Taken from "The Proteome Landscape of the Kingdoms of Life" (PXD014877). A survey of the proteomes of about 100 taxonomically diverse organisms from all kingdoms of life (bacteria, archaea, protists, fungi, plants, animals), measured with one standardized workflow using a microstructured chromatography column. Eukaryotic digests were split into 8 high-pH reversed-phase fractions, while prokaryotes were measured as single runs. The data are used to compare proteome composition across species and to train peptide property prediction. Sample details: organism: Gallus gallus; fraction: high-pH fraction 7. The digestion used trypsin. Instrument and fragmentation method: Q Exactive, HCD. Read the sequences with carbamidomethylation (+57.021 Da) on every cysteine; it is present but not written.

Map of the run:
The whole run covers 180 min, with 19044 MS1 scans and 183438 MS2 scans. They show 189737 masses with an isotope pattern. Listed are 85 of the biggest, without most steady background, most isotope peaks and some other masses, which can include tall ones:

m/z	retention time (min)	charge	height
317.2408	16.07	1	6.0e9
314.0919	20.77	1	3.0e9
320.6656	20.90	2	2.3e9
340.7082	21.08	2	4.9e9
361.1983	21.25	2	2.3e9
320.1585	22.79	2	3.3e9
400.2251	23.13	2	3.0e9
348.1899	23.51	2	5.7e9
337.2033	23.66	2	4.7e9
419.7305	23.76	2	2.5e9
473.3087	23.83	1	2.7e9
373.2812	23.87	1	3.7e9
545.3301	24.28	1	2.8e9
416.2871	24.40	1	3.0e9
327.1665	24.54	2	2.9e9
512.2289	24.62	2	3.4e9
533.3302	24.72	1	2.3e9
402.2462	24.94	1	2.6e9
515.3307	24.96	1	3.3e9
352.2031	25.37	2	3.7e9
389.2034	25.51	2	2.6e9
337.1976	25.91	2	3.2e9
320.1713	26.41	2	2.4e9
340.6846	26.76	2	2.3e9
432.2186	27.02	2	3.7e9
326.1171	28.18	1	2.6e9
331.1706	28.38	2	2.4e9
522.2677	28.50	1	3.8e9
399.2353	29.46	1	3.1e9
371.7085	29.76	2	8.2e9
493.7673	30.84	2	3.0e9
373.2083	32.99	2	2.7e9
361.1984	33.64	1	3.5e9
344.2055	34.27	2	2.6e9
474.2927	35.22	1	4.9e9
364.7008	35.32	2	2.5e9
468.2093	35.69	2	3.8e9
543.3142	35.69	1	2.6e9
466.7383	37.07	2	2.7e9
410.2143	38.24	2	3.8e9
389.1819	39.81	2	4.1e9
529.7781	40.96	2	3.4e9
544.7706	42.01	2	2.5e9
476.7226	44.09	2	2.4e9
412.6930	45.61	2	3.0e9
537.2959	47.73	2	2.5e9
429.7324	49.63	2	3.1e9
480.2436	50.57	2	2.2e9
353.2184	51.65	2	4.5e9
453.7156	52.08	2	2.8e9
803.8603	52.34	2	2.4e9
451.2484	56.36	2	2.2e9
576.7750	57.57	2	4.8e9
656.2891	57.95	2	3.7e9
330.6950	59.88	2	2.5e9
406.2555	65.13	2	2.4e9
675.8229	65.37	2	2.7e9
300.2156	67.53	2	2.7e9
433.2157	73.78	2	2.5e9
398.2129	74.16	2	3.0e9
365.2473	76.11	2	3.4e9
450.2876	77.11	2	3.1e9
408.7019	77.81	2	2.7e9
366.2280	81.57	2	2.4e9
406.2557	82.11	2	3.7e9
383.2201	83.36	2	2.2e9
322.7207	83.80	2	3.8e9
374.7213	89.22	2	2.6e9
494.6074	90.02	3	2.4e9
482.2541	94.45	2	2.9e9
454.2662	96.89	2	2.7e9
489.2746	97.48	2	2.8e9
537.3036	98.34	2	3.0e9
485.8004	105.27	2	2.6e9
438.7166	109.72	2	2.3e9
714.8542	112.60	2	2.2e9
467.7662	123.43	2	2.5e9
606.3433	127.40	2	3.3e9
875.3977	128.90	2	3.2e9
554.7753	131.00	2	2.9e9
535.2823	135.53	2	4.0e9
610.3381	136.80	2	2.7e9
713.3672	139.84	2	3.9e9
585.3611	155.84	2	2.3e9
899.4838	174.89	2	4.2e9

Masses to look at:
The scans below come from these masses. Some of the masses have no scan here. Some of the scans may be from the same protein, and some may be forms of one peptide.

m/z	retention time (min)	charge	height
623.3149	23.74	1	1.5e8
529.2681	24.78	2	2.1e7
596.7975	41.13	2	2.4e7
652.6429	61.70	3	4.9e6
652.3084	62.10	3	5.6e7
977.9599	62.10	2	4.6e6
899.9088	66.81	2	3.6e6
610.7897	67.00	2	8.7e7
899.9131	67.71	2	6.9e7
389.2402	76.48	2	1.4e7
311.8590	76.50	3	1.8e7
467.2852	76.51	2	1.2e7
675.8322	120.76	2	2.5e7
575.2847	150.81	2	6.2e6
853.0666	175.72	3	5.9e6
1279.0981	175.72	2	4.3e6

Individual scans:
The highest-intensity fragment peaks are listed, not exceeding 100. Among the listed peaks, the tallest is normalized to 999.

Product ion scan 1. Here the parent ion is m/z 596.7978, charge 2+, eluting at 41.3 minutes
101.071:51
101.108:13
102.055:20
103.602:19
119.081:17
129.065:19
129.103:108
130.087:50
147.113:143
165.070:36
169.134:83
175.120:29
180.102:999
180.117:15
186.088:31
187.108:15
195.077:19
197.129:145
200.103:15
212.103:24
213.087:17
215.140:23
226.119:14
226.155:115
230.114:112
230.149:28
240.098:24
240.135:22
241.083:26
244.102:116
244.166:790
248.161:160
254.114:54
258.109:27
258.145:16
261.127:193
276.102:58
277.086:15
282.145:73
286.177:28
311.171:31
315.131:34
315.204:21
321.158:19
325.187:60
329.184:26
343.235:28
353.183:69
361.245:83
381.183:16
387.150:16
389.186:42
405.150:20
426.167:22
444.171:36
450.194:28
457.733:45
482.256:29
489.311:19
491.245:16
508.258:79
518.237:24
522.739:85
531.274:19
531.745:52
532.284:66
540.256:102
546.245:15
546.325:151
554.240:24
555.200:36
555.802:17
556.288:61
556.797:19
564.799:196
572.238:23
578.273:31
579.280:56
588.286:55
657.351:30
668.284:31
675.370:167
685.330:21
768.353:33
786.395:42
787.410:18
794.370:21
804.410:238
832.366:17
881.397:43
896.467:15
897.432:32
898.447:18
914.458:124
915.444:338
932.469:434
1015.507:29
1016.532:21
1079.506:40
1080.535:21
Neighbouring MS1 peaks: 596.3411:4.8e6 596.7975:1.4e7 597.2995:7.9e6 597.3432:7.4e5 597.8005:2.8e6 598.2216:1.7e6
Annotated peaks: {"Imm-Q": 101.071, "Imm-K": 101.108, "Imm-E": 102.055, "y1-H2O": 129.103, "y1-NH3": 130.087, "y1": 147.113, "b2-CH4SO": 197.129, "y2-H2O": 230.149, "y2": 248.161, "b2": 261.127, "internal-EGQ": 315.131, "b3-CH4SO": 325.187, "y6-H2O(2+)": 329.184, "y3-H2O": 343.235, "y3": 361.245, "internal-QEE": 387.150, "b3": 389.186, "internal-QEEG": 444.171, "y8-H2O(2+)": 457.733, "y9-CH4SO(2+)": 508.258, "y9-NH3(2+)": 531.745, "y9(2+)": 540.256, "y5": 546.325, "precursor-CH4SO(2+)": 564.799, "precursor-NH3(2+)": 588.286, "y6-H2O": 657.351, "y6": 675.370, "b7-CH4SO": 768.353, "y7-H2O": 786.395, "y7": 804.410, "y8-H2O": 914.458, "y8-NH3": 915.444, "y8": 932.469, "y9-CH4SO": 1015.507, "y9": 1079.506}
Match: LM(+15.99)QEEGQLTK [99%]
From: PAT complex subunit CCDC47 (CCDC47, A0A8V0ZLD8)

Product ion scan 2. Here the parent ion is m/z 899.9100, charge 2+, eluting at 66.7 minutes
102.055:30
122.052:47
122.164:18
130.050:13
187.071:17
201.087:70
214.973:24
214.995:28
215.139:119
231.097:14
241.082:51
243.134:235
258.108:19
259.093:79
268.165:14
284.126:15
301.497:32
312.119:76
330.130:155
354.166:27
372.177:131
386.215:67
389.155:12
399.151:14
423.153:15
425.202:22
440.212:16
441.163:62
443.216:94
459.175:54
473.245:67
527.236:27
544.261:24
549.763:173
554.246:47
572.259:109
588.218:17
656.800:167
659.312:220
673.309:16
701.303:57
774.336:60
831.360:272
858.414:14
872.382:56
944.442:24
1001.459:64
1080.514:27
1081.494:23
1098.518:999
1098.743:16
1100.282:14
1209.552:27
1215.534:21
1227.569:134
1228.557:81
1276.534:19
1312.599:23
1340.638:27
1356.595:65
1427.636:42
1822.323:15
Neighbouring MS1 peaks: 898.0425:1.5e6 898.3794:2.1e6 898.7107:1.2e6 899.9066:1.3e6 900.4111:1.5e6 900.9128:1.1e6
Annotated peaks: {"Imm-E": 102.055, "internal-GE": 187.071, "internal-EA": 201.087, "a2": 215.139, "internal-EE-CO": 231.097, "internal-EE-H2O": 241.082, "b2": 243.134, "internal-EE": 259.093, "internal-PGL": 268.165, "internal-EPG": 284.126, "internal-EEA-H2O": 312.119, "internal-EEA": 330.130, "b3-H2O": 354.166, "b3": 372.177, "y3": 386.215, "b4-H2O": 425.202, "internal-PGLGD": 440.212, "b4": 443.216, "internal-EEAE": 459.175, "y4": 473.245, "a5": 544.261, "y11(2+)": 549.763, "b5-H2O": 554.246, "b5": 572.259, "y6": 659.312, "a6": 673.309, "b6": 701.303, "y7": 774.336, "y8": 831.360, "y9": 944.442, "y10": 1001.459, "y11-H2O": 1080.514, "y11-NH3": 1081.494, "y11": 1098.518, "y12-H2O": 1209.552, "y12": 1227.569, "y13": 1356.595, "y14": 1427.636}
Match: LEEAEEPGLGDGESPNR [99%]
From: rRNA methyltransferase 1, mitochondrial (MRM1, A0A8V1AB93)

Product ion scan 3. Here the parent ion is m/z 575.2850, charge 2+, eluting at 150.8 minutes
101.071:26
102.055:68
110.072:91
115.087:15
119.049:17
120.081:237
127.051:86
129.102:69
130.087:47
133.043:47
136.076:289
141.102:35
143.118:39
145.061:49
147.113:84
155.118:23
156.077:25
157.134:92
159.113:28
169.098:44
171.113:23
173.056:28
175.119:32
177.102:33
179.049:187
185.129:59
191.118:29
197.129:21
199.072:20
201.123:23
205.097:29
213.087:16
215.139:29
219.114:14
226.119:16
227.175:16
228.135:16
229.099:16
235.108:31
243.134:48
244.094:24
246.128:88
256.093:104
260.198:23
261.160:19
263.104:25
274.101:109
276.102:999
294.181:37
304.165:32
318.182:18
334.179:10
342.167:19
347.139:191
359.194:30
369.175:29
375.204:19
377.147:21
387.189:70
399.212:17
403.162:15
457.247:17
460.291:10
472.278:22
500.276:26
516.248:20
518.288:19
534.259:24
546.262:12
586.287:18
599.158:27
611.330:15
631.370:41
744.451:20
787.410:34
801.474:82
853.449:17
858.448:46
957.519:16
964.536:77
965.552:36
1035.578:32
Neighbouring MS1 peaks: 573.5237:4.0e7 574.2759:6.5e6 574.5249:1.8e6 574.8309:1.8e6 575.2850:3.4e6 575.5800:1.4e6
Annotated peaks: {"Imm-E": 102.055, "Imm-F": 120.081, "b2-H2O": 127.051, "Imm-C(cam)": 133.043, "internal-AP-CO": 141.102, "internal-VA-CO": 143.118, "b2": 145.061, "internal-AP": 169.098, "internal-VA": 171.113, "internal-FG-CO": 177.102, "y1": 179.049, "internal-FG": 205.097, "internal-EI-CO": 215.139, "internal-IL": 227.175, "internal-GVA": 228.135, "internal-EI": 243.134, "b3-H2O": 256.093, "internal-LF": 261.160, "b3": 274.101, "y2": 276.102, "internal-FGV": 304.165, "internal-LFG": 318.182, "y3": 347.139, "a4": 359.194, "b4-H2O": 369.175, "internal-FGVA": 375.204, "b4": 387.189, "a5": 472.278, "b5": 500.276}
Match: GSEILFGVAPC [99%]
From: rRNA methyltransferase 1, mitochondrial (MRM1, A0A8V1AB93)

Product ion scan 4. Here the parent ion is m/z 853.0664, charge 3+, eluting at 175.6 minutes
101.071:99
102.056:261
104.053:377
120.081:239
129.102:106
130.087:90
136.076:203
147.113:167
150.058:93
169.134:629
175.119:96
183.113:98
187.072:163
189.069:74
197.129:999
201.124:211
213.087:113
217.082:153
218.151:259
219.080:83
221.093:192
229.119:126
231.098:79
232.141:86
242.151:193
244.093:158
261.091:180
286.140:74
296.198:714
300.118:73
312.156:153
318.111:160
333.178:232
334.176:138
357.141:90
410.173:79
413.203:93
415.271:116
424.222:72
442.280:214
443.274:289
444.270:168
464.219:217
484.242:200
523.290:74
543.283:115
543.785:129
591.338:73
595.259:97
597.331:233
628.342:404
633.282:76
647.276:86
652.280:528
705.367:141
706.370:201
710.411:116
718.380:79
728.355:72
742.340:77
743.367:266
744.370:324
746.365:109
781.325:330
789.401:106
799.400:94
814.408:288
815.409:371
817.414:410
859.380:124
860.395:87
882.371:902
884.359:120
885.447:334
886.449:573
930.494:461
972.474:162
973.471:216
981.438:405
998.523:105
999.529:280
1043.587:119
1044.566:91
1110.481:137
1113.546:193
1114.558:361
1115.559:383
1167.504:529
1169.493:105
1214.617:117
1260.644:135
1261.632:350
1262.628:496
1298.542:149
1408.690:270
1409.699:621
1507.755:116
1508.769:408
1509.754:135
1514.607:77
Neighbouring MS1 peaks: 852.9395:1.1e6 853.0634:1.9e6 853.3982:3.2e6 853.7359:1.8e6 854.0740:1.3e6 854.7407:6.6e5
Annotated peaks: {"Imm-E": 102.056, "Imm-M": 104.053, "y1-H2O": 129.102, "y1-NH3": 130.087, "Imm-Y": 136.076, "y1": 147.113, "y2-NH3": 201.124, "y2": 218.151, "b2": 221.093, "internal-GEV": 286.140, "internal-PDS": 300.118, "internal-EMG": 318.111, "y3": 333.178, "b3": 334.176, "internal-LPDS": 413.203, "y4": 464.219, "internal-PDSLA": 484.242, "y5": 595.259, "b6": 633.282, "y6": 652.280, "a7": 718.380, "b7-H2O": 728.355, "b7": 746.365, "y7": 781.325, "b8-H2O": 799.400, "b8": 817.414, "y8": 882.371, "b9": 930.494, "y9": 981.438, "b10": 1043.587, "y10": 1110.481, "y11": 1167.504, "y12": 1298.542, "y14": 1514.607}
Match: YGLPDSLAILSEMGEVTEGMMDAK [99%]
From: PAT complex subunit CCDC47 (CCDC47, A0A8V0ZLD8)

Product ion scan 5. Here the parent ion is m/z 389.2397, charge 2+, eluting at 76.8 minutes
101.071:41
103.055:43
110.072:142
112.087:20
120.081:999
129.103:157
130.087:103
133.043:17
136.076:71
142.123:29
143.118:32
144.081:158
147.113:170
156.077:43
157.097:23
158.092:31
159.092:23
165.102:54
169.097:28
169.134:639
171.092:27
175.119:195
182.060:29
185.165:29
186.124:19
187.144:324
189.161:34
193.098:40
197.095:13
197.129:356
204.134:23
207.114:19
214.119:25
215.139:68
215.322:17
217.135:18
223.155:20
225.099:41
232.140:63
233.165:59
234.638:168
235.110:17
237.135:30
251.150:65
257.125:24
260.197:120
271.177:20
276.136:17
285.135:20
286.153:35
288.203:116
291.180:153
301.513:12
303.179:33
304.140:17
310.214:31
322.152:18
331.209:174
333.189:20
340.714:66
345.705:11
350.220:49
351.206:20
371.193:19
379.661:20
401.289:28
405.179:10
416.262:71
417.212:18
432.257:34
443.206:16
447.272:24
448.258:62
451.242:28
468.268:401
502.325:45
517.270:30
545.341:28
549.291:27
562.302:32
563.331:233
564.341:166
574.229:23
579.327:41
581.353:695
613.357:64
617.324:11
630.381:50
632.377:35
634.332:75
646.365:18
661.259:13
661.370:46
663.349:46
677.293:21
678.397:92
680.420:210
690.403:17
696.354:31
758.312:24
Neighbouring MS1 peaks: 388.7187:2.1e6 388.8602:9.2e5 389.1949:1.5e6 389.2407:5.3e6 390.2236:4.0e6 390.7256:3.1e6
Annotated peaks: {"Imm-H": 110.072, "Imm-R-NH3": 112.087, "internal-VG-CO": 129.103, "internal-VG": 157.097, "y1-NH3": 158.092, "a2": 169.134, "y1": 175.119, "b2": 197.129, "internal-LH-CO": 223.155, "y2": 232.140, "y4(2+)": 234.638, "internal-HV": 237.135, "internal-LH": 251.150, "y5(2+)": 291.180, "b3": 310.214, "y3": 331.209, "y6(2+)": 340.714, "internal-VLH": 350.220, "b4": 447.272, "y4-NH3": 451.242, "y4": 468.268, "y5": 581.353, "y6": 680.420}
Match: PVLHVGR [99%]
From: rRNA methyltransferase 1, mitochondrial (MRM1, A0A8V1AB93)

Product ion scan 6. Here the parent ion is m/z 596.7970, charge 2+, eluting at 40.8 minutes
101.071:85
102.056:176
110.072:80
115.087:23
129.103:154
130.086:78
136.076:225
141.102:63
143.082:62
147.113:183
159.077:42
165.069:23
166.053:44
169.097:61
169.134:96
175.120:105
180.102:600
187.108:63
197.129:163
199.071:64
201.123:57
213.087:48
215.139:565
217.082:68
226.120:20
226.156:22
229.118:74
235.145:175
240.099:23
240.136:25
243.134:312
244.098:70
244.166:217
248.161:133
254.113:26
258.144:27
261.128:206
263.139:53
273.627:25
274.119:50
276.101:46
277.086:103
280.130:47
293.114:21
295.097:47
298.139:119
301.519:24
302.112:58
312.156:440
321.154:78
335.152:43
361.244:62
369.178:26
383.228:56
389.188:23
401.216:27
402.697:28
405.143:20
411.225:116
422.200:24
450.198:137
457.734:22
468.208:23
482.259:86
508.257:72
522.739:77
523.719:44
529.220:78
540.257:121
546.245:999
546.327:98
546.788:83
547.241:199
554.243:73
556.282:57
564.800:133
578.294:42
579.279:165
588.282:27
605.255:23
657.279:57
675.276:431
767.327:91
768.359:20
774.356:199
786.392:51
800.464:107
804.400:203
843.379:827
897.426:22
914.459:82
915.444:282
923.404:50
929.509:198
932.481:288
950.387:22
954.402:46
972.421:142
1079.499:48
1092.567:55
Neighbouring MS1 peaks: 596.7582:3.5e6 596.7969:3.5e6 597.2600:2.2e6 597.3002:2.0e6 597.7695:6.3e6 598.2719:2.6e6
Same precursor as scan 1. The peaks in common include that scan's y1, y2, y3, y5, y7, y8, y9 and y9(2+).
Annotated peaks: {"Imm-Q": 101.071, "Imm-E": 102.056, "y1-H2O": 129.103, "y1-NH3": 130.086, "y1": 147.113, "b2-CH4SO": 197.129, "y2": 248.161, "b2": 261.128, "y3": 361.244, "b3": 389.188, "y8-H2O(2+)": 457.734, "y9-CH4SO(2+)": 508.257, "y9(2+)": 540.257, "y5": 546.327, "precursor-CH4SO(2+)": 564.800, "precursor-NH3(2+)": 588.282, "b7-CH4SO": 768.359, "y7-H2O": 786.392, "y7": 804.400, "y8-H2O": 914.459, "y8-NH3": 915.444, "y8": 932.481, "y9": 1079.499}
Match: LM(+15.99)QEEGQLTK [99%]
From: PAT complex subunit CCDC47 (CCDC47, A0A8V0ZLD8)

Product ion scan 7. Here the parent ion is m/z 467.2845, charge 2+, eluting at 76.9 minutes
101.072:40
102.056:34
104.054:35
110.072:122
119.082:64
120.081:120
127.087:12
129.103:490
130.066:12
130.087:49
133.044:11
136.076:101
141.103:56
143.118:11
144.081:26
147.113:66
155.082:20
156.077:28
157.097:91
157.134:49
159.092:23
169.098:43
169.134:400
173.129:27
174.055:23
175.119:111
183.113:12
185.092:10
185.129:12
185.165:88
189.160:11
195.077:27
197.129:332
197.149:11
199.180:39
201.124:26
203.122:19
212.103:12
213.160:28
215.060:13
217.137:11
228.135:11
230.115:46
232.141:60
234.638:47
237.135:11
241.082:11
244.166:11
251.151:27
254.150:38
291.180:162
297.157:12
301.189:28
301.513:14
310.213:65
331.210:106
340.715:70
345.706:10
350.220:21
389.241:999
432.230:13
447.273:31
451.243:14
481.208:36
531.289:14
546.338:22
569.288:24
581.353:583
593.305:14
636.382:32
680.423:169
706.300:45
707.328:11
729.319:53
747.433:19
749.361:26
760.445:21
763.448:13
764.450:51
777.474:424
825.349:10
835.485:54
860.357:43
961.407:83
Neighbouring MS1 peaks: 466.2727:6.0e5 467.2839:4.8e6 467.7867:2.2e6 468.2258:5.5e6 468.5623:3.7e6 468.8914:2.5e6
Against scan 5, the neutral mass is about 156.09 Da heavier. The two peak together, so the shorter may have broken off the longer in the ion source. Shared peaks include that scan's y1, y2, y3, y4(2+), y5, y5(2+), y6 and y6(2+).
Annotated peaks: {"Imm-H": 110.072, "a2": 129.103, "b2": 157.097, "internal-VP-CO": 169.134, "y1": 175.119, "internal-VL-CO": 185.165, "internal-VP": 197.129, "internal-VL": 213.160, "y2": 232.141, "y4(2+)": 234.638, "internal-HV": 237.135, "internal-LH": 251.151, "b3": 254.150, "y5(2+)": 291.180, "internal-PVL": 310.213, "y3": 331.210, "y6(2+)": 340.715, "internal-VLH": 350.220, "y7(2+)": 389.241, "internal-PVLH": 447.273, "y4-NH3": 451.243, "internal-PVLHV": 546.338, "y5": 581.353, "y6": 680.423, "y7-NH3": 760.445, "y7": 777.474}
Match: GVPVLHVGR [99%]
From: rRNA methyltransferase 1, mitochondrial (MRM1, A0A8V1AB93)

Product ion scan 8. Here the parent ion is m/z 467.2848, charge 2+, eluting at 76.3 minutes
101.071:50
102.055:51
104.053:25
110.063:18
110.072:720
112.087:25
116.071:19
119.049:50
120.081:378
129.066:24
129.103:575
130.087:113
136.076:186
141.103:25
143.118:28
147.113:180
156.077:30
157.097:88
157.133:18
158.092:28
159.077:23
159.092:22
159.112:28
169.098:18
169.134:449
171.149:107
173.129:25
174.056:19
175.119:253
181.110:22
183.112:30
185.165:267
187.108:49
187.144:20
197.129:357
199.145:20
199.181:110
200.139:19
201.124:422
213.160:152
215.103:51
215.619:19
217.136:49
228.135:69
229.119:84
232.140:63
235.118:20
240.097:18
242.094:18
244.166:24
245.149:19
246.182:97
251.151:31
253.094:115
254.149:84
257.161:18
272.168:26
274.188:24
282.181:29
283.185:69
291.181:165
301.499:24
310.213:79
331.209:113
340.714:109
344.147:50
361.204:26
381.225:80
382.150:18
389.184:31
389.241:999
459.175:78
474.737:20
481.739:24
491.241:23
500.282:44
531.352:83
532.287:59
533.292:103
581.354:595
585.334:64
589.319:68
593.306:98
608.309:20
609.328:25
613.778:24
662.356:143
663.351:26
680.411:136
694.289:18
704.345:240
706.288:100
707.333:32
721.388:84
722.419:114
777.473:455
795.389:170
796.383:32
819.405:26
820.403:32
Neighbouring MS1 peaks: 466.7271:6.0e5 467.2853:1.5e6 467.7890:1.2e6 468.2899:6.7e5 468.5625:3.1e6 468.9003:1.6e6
Same precursor as scan 7. Recurring here: scan 7's y1, y2, y3, y5, y5(2+), y6(2+), y7 and y7(2+).
Annotated peaks: {"Imm-H": 110.072, "Imm-R-NH3": 112.087, "a2": 129.103, "b2": 157.097, "y1-NH3": 158.092, "internal-VP-CO": 169.134, "y1": 175.119, "internal-VL-CO": 185.165, "internal-VP": 197.129, "internal-VL": 213.160, "y2": 232.140, "internal-LH": 251.151, "b3": 254.149, "y5(2+)": 291.181, "internal-PVL": 310.213, "y3": 331.209, "y6(2+)": 340.714, "y7(2+)": 389.241, "y5": 581.354, "y7": 777.473}
Match: GVPVLHVGR [98%]
From: rRNA methyltransferase 1, mitochondrial (MRM1, A0A8V1AB93)

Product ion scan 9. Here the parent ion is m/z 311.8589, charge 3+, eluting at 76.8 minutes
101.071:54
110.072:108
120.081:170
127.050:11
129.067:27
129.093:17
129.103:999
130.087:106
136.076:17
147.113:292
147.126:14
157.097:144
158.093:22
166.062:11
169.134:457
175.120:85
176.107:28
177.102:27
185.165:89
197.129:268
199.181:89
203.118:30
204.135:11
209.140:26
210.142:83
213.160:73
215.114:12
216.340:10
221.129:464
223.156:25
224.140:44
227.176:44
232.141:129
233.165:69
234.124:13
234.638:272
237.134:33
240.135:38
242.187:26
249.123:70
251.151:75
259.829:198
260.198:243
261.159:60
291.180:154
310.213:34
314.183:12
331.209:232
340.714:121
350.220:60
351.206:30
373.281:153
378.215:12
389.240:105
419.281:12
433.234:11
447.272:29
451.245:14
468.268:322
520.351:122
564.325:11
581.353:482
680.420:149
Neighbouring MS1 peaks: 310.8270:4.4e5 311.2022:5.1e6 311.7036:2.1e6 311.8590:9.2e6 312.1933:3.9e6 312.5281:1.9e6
The same neutral mass as scan 8, at another charge and at about the same time. The peaks in common include scan 8's b2, y1, y2, y3, y5, y5(2+), y6(2+) and y7(2+).
Annotated peaks: {"Imm-H": 110.072, "a2": 129.103, "b2": 157.097, "y1-NH3": 158.093, "internal-VP-CO": 169.134, "y1": 175.120, "internal-VL-CO": 185.165, "internal-VP": 197.129, "internal-HV-CO": 209.140, "internal-VL": 213.160, "y2-NH3": 215.114, "internal-LH-CO": 223.156, "y2": 232.141, "y4(2+)": 234.638, "internal-HV": 237.134, "internal-LH": 251.151, "y7(3+)": 259.829, "y5(2+)": 291.180, "internal-PVL": 310.213, "y3-NH3": 314.183, "y3": 331.209, "y6(2+)": 340.714, "internal-VLH": 350.220, "y7(2+)": 389.240, "internal-PVLH": 447.272, "y4-NH3": 451.245, "y4": 468.268, "y5-NH3": 564.325, "y5": 581.353, "y6": 680.420}
Match: GVPVLHVGR [99%]
From: rRNA methyltransferase 1, mitochondrial (MRM1, A0A8V1AB93)

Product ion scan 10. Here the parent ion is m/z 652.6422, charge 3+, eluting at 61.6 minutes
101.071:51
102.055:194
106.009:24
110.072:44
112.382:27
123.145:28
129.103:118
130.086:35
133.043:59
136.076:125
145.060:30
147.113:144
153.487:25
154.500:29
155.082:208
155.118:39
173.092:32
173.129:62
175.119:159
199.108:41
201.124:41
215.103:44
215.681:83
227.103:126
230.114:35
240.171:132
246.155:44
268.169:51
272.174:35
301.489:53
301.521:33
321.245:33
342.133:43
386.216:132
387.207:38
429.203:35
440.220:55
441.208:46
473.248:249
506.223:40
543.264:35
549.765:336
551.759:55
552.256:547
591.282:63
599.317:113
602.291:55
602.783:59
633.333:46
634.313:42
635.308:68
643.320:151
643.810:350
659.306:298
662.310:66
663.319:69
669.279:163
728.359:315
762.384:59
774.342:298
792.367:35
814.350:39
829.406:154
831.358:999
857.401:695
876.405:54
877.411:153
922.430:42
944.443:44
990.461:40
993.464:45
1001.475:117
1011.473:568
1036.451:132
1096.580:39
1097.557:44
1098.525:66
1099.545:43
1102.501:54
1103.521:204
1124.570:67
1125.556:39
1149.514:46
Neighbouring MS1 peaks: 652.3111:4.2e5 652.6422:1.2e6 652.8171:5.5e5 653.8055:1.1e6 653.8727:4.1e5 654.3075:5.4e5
Annotated peaks: {"Imm-E": 102.055, "internal-PG": 155.082, "y1": 175.119, "internal-EP-CO": 199.108, "internal-EP": 227.103, "internal-PGL": 268.169, "y3": 386.216, "b7(2+)": 429.203, "y4": 473.248, "y11(2+)": 549.765, "b5": 599.317, "y5": 602.291, "y6": 659.306, "b6": 728.359, "y7": 774.342, "a7": 829.406, "y8": 831.358, "b7": 857.401, "y9": 944.443, "b9-H2O": 993.464, "y10": 1001.475, "b9": 1011.473, "y11": 1098.525, "b10": 1124.570}
Match: RLEEAEEPGLGDGESPNR with an M+1 precursor [99%]
From: rRNA methyltransferase 1, mitochondrial (MRM1, A0A8V1AB93)

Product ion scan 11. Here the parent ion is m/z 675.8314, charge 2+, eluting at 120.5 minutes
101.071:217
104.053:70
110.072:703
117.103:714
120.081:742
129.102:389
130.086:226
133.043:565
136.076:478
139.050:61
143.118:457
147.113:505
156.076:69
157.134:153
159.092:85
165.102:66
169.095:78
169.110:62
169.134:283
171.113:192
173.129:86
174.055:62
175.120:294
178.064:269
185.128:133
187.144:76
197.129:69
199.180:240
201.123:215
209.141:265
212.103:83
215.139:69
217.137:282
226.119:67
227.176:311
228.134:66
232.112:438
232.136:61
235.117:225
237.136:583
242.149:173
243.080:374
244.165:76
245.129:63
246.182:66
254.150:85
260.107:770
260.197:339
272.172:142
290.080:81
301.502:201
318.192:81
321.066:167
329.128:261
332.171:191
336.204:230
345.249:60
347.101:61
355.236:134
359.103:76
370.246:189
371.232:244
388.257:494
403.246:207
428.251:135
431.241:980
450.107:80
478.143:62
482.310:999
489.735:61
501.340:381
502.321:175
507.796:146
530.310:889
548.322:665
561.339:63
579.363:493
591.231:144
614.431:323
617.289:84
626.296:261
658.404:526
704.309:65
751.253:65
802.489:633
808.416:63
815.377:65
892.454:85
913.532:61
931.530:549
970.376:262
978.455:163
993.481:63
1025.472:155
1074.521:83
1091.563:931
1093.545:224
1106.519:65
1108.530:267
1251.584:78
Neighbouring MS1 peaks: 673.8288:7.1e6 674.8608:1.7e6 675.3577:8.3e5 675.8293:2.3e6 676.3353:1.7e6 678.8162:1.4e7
Annotated peaks: {"Imm-Q": 101.071, "Imm-M": 104.053, "y1-H2O": 129.102, "y1-NH3": 130.086, "Imm-C(cam)": 133.043, "y1": 147.113, "a2": 232.112, "b2": 260.107, "y2": 260.197, "internal-CEG": 347.101, "internal-LIQ": 355.236, "y3-H2O": 370.246, "y3-NH3": 371.232, "y3": 388.257, "internal-CEGM": 478.143, "y4": 501.340, "y5": 614.431, "y10-H2O(2+)": 617.289, "y10(2+)": 626.296, "y7": 802.489, "y8": 931.530, "y9": 1091.563, "y10": 1251.584}
Match: VCCEGMLIQLK [99%]
From: PAT complex subunit CCDC47 (CCDC47, A0A8V0ZLD8)

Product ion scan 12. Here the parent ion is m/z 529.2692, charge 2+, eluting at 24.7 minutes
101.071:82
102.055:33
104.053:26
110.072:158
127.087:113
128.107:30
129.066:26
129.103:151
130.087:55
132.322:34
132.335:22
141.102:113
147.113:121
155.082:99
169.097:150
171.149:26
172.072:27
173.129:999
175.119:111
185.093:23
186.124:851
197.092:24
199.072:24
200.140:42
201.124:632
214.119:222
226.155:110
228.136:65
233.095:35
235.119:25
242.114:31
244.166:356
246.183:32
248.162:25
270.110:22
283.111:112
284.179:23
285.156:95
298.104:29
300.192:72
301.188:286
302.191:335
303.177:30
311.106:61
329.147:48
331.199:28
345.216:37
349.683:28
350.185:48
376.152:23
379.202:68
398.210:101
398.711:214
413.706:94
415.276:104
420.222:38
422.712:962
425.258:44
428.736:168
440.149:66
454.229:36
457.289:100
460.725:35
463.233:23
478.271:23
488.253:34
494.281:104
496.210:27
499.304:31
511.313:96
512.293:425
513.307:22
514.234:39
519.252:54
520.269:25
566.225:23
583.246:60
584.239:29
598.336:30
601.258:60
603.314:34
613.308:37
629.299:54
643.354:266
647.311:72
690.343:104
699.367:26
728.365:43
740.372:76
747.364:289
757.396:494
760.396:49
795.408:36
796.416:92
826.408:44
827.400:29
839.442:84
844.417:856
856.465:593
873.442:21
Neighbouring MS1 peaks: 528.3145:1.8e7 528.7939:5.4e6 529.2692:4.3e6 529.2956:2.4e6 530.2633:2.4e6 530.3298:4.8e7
Annotated peaks: {"y1-H2O": 129.103, "y1-NH3": 130.087, "y1": 147.113, "a2": 186.124, "b2-NH3": 197.092, "b2": 214.119, "y2-H2O": 226.155, "internal-PGS": 242.114, "y2": 244.166, "y3": 331.199, "b4-H2O": 350.185, "y9-H2O(2+)": 413.706, "y9(2+)": 422.712, "y6": 603.314, "y7": 690.343, "y8": 747.364, "y9-H2O": 826.408, "y9": 844.417}
Match: NVPGSGNTSPK [99%]
From: PAT complex subunit CCDC47 (CCDC47, A0A8V0ZLD8)

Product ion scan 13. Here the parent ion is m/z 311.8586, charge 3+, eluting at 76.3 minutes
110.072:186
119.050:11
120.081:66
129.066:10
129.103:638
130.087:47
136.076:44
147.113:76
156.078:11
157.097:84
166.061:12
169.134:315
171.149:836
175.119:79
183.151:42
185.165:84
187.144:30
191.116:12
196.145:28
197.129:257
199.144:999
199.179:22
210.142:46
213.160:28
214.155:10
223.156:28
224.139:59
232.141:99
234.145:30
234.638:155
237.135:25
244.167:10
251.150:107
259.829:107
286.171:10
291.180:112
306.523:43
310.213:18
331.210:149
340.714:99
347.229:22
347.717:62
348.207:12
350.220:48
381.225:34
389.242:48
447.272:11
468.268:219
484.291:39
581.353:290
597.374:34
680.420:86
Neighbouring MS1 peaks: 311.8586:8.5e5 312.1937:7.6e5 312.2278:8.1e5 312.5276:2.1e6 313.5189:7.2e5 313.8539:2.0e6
Same neutral mass as scan 7, in a different charge state. The peaks in common include that scan's y2, y3, y4(2+), y5, y5(2+), y6, y6(2+) and y7(2+).
Annotated peaks: {"Imm-H": 110.072, "a2": 129.103, "b2": 157.097, "y1": 175.119, "y2": 232.141, "y4(2+)": 234.638, "y7(3+)": 259.829, "y5(2+)": 291.180, "internal-PVL": 310.213, "y3": 331.210, "y6(2+)": 340.714, "internal-VLH": 350.220, "y7(2+)": 389.242, "internal-PVLH": 447.272, "y4": 468.268, "y5": 581.353, "y6": 680.420}
Match: GVPVLHVGR [99%]
From: rRNA methyltransferase 1, mitochondrial (MRM1, A0A8V1AB93)

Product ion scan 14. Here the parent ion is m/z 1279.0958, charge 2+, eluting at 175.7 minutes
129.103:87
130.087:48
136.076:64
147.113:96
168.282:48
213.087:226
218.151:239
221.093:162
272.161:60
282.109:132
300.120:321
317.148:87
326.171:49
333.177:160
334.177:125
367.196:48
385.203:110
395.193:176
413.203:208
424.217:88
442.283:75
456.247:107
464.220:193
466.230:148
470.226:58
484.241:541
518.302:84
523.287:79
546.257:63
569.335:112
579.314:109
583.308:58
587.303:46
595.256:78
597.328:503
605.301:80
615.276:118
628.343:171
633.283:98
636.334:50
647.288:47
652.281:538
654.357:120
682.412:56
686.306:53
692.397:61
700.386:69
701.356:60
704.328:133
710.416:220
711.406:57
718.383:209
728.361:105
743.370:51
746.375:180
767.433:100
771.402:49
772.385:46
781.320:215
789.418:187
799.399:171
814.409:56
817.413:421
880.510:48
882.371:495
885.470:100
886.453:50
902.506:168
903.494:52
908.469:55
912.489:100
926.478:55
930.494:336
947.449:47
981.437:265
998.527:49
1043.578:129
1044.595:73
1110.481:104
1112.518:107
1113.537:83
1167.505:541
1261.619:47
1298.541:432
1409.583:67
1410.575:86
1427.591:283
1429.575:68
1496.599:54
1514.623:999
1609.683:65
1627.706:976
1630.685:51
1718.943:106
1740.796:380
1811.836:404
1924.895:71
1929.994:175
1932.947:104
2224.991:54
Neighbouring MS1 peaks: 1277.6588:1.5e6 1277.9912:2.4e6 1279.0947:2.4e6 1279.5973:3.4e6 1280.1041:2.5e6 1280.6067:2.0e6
The same neutral mass as scan 4, at another charge and at about the same time. The peaks in common include scan 4's y6, y7, y8, y9, y10, y11, y12 and y14.
Annotated peaks: {"y1-H2O": 129.103, "y1-NH3": 130.087, "Imm-Y": 136.076, "y1": 147.113, "internal-PD": 213.087, "y2": 218.151, "b2": 221.093, "internal-SLA": 272.161, "internal-PDS-H2O": 282.109, "internal-PDS": 300.120, "internal-LPD": 326.171, "y3": 333.177, "b3": 334.177, "internal-LPDS": 413.203, "y4": 464.220, "internal-PDSLA": 484.241, "b5": 546.257, "y5": 595.256, "internal-PDSLAI": 597.328, "b6-H2O": 615.276, "b6": 633.283, "y6": 652.281, "a7": 718.383, "b7-H2O": 728.361, "b7": 746.375, "y7": 781.320, "a8": 789.418, "b8-H2O": 799.399, "b8": 817.413, "y8": 882.371, "a9": 902.506, "b9-H2O": 912.489, "b9": 930.494, "y9": 981.437, "b10": 1043.578, "y10": 1110.481, "y21(2+)": 1112.518, "y11": 1167.505, "y12": 1298.541, "y13-H2O": 1409.583, "y13-NH3": 1410.575, "y13": 1427.591, "y14-H2O": 1496.599, "y14": 1514.623, "y15-H2O": 1609.683, "y15": 1627.706, "y16": 1740.796, "y17": 1811.836, "y18": 1924.895}
Match: YGLPDSLAILSEMGEVTEGMMDAK [99%]
From: PAT complex subunit CCDC47 (CCDC47, A0A8V0ZLD8)

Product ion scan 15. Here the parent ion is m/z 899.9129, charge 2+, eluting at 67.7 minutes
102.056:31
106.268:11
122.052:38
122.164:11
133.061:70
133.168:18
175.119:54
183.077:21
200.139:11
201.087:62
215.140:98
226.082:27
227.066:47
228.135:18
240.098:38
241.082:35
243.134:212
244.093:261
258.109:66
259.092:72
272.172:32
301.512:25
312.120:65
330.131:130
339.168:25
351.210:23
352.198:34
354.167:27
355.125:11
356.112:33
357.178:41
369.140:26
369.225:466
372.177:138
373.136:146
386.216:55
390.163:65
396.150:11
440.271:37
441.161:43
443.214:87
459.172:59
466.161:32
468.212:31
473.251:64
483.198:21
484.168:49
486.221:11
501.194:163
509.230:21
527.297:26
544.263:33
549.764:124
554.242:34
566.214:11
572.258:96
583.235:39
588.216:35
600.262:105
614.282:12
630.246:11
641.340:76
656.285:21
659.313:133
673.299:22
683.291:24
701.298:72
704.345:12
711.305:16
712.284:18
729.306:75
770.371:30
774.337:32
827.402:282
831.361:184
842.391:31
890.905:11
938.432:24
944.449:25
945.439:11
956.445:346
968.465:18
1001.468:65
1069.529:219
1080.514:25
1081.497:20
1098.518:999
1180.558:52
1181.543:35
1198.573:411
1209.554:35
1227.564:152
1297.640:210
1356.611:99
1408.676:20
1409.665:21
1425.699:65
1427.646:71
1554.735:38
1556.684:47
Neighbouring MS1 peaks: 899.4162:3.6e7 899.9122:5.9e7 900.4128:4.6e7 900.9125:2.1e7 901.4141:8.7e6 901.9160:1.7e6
The same precursor as scan 2. Recurring here: that scan's y8, y9, y10, y11, y11(2+), y12, y13 and y14.
Annotated peaks: {"Imm-E": 102.056, "y1": 175.119, "a2": 215.140, "internal-GLG": 228.135, "b2": 243.134, "internal-EEA-H2O": 312.120, "internal-EEA": 330.131, "b3-H2O": 354.167, "b3": 372.177, "y3": 386.216, "b4": 443.214, "internal-EEAE": 459.172, "y4": 473.251, "a5": 544.263, "y11(2+)": 549.764, "b5-H2O": 554.242, "b5": 572.258, "y12(2+)": 614.282, "y6": 659.313, "b6-H2O": 683.291, "b6": 701.298, "y7": 774.337, "y8": 831.361, "precursor-H2O(2+)": 890.905, "y9": 944.449, "b9": 968.465, "y10": 1001.468, "y11-H2O": 1080.514, "y11-NH3": 1081.497, "y11": 1098.518, "y12-H2O": 1209.554, "y12": 1227.564, "y13": 1356.611, "y14": 1427.646, "y15": 1556.684}
Match: LEEAEEPGLGDGESPNR [90%]
From: rRNA methyltransferase 1, mitochondrial (MRM1, A0A8V1AB93)
Probably co-isolated: DQEQVEIEGENSAPPR/2 at m/z 899.41, with b2 244.093, y2 272.172, y3 369.225, b3 373.136, b4 501.194, y5 527.297, b5 600.262, y6 641.340, b6 729.306, y8 827.402, b7 842.391, y9 956.445, y10 1069.529, y11 1198.573, y12 1297.640, y13 1425.699, y14 1554.735

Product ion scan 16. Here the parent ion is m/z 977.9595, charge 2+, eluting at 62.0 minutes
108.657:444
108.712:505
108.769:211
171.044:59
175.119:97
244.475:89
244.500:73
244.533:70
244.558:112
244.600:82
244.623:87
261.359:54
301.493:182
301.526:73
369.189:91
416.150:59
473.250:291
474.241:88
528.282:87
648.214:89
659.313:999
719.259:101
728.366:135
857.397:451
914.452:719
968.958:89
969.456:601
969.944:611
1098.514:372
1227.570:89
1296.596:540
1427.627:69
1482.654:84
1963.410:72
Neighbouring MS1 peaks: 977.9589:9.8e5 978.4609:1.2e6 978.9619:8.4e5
Compared with scan 15, this peptide measures about 156.09 Da heavier. The peaks in common include scan 15's y1, y4, y6, y11, y12 and y14. Moved by the same mass: that scan's b3 to 528.282 (b4 here), b5 to 728.366 (b6 here), b6 to 857.397 (b7 here).
Annotated peaks: {"y1": 175.119, "y3-NH3": 369.189, "y4": 473.250, "b4": 528.282, "y6": 659.313, "b6": 728.366, "b7": 857.397, "precursor-H2O(2+)": 968.958, "precursor-NH3(2+)": 969.456, "y11": 1098.514, "y12": 1227.570, "b12": 1296.596, "y14": 1427.627, "b14": 1482.654}
Match: RLEEAEEPGLGDGESPNR [90%]
From: rRNA methyltransferase 1, mitochondrial (MRM1, A0A8V1AB93)

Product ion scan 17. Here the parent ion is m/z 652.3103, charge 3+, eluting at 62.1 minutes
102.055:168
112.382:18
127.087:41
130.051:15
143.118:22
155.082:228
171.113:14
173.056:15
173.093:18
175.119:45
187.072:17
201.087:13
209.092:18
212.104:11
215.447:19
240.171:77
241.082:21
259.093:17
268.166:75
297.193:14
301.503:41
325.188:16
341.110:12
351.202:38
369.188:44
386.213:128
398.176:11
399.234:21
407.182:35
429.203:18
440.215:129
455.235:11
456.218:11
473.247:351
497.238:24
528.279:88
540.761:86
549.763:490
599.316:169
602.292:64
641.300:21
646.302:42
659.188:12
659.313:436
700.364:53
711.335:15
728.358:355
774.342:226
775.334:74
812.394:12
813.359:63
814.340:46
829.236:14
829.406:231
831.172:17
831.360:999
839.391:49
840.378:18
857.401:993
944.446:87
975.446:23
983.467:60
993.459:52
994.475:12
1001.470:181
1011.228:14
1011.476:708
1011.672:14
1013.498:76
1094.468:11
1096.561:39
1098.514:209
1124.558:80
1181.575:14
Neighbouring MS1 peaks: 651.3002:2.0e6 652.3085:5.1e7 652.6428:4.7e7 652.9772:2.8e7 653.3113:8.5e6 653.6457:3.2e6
The same neutral mass as scan 16, at another charge and at about the same time. The peaks in common include that scan's b4, b6, b7, y1, y4, y6 and y11.
Annotated peaks: {"Imm-E": 102.055, "b2-NH3(2+)": 127.087, "internal-GL-CO": 143.118, "internal-PG": 155.082, "internal-GL": 171.113, "internal-GD": 173.056, "internal-EA-CO": 173.093, "y1": 175.119, "internal-GE": 187.072, "internal-EA": 201.087, "internal-PN": 212.104, "internal-EE-H2O": 241.082, "internal-EE": 259.093, "internal-PGL": 268.166, "internal-PGLG": 325.188, "y3-NH3": 369.188, "y3": 386.213, "b3": 399.234, "y8-H2O(2+)": 407.182, "b7(2+)": 429.203, "internal-PGLGD": 440.215, "y4-H2O": 455.235, "y4-NH3": 456.218, "y4": 473.247, "b9-H2O(2+)": 497.238, "b4": 528.279, "y11-H2O(2+)": 540.761, "y11(2+)": 549.763, "b5": 599.316, "y5": 602.292, "y6-H2O": 641.300, "precursor-H2O(3+)": 646.302, "y6": 659.313, "a6": 700.364, "b6-NH3": 711.335, "b6": 728.358, "y7": 774.342, "y8-H2O": 813.359, "y8-NH3": 814.340, "a7": 829.406, "y8": 831.360, "b7-H2O": 839.391, "b7-NH3": 840.378, "b7": 857.401, "y9": 944.446, "b9-H2O": 993.459, "y10": 1001.470, "b9": 1011.476, "a10": 1096.561, "y11": 1098.514, "b10": 1124.558, "b11": 1181.575}
Match: RLEEAEEPGLGDGESPNR [99%]
From: rRNA methyltransferase 1, mitochondrial (MRM1, A0A8V1AB93)

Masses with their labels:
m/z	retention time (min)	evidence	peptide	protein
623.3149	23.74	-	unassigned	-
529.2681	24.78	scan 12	NVPGSGNTSPK	CCDC47
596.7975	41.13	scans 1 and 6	LM(+15.99)QEEGQLTK	CCDC47
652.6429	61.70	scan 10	RLEEAEEPGLGDGESPNR with an M+1 precursor	MRM1
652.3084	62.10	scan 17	RLEEAEEPGLGDGESPNR	MRM1
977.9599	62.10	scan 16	RLEEAEEPGLGDGESPNR	MRM1
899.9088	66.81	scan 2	LEEAEEPGLGDGESPNR	MRM1
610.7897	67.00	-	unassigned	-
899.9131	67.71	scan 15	LEEAEEPGLGDGESPNR	MRM1
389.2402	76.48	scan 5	PVLHVGR	MRM1
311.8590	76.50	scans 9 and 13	GVPVLHVGR	MRM1
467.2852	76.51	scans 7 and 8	GVPVLHVGR	MRM1
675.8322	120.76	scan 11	VCCEGMLIQLK	CCDC47
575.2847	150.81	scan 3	GSEILFGVAPC	MRM1
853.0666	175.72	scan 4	YGLPDSLAILSEMGEVTEGMMDAK	CCDC47
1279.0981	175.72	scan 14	YGLPDSLAILSEMGEVTEGMMDAK	CCDC47

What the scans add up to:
- Scans 1, 4, 6, 11, 12 and 14: 4 peptides of PAT complex subunit CCDC47 (CCDC47, A0A8V0ZLD8). These scans cover residues 221-231, 301-324, 350-359 and 372-382 of its 491 residues.
- Scans 2, 3, 5, 7, 8, 9, 10, 13, 15, 16 and 17: 5 peptides of rRNA methyltransferase 1, mitochondrial (MRM1, A0A8V1AB93). These scans cover residues 88-98, 136-144 and 170-187 of its 352 residues.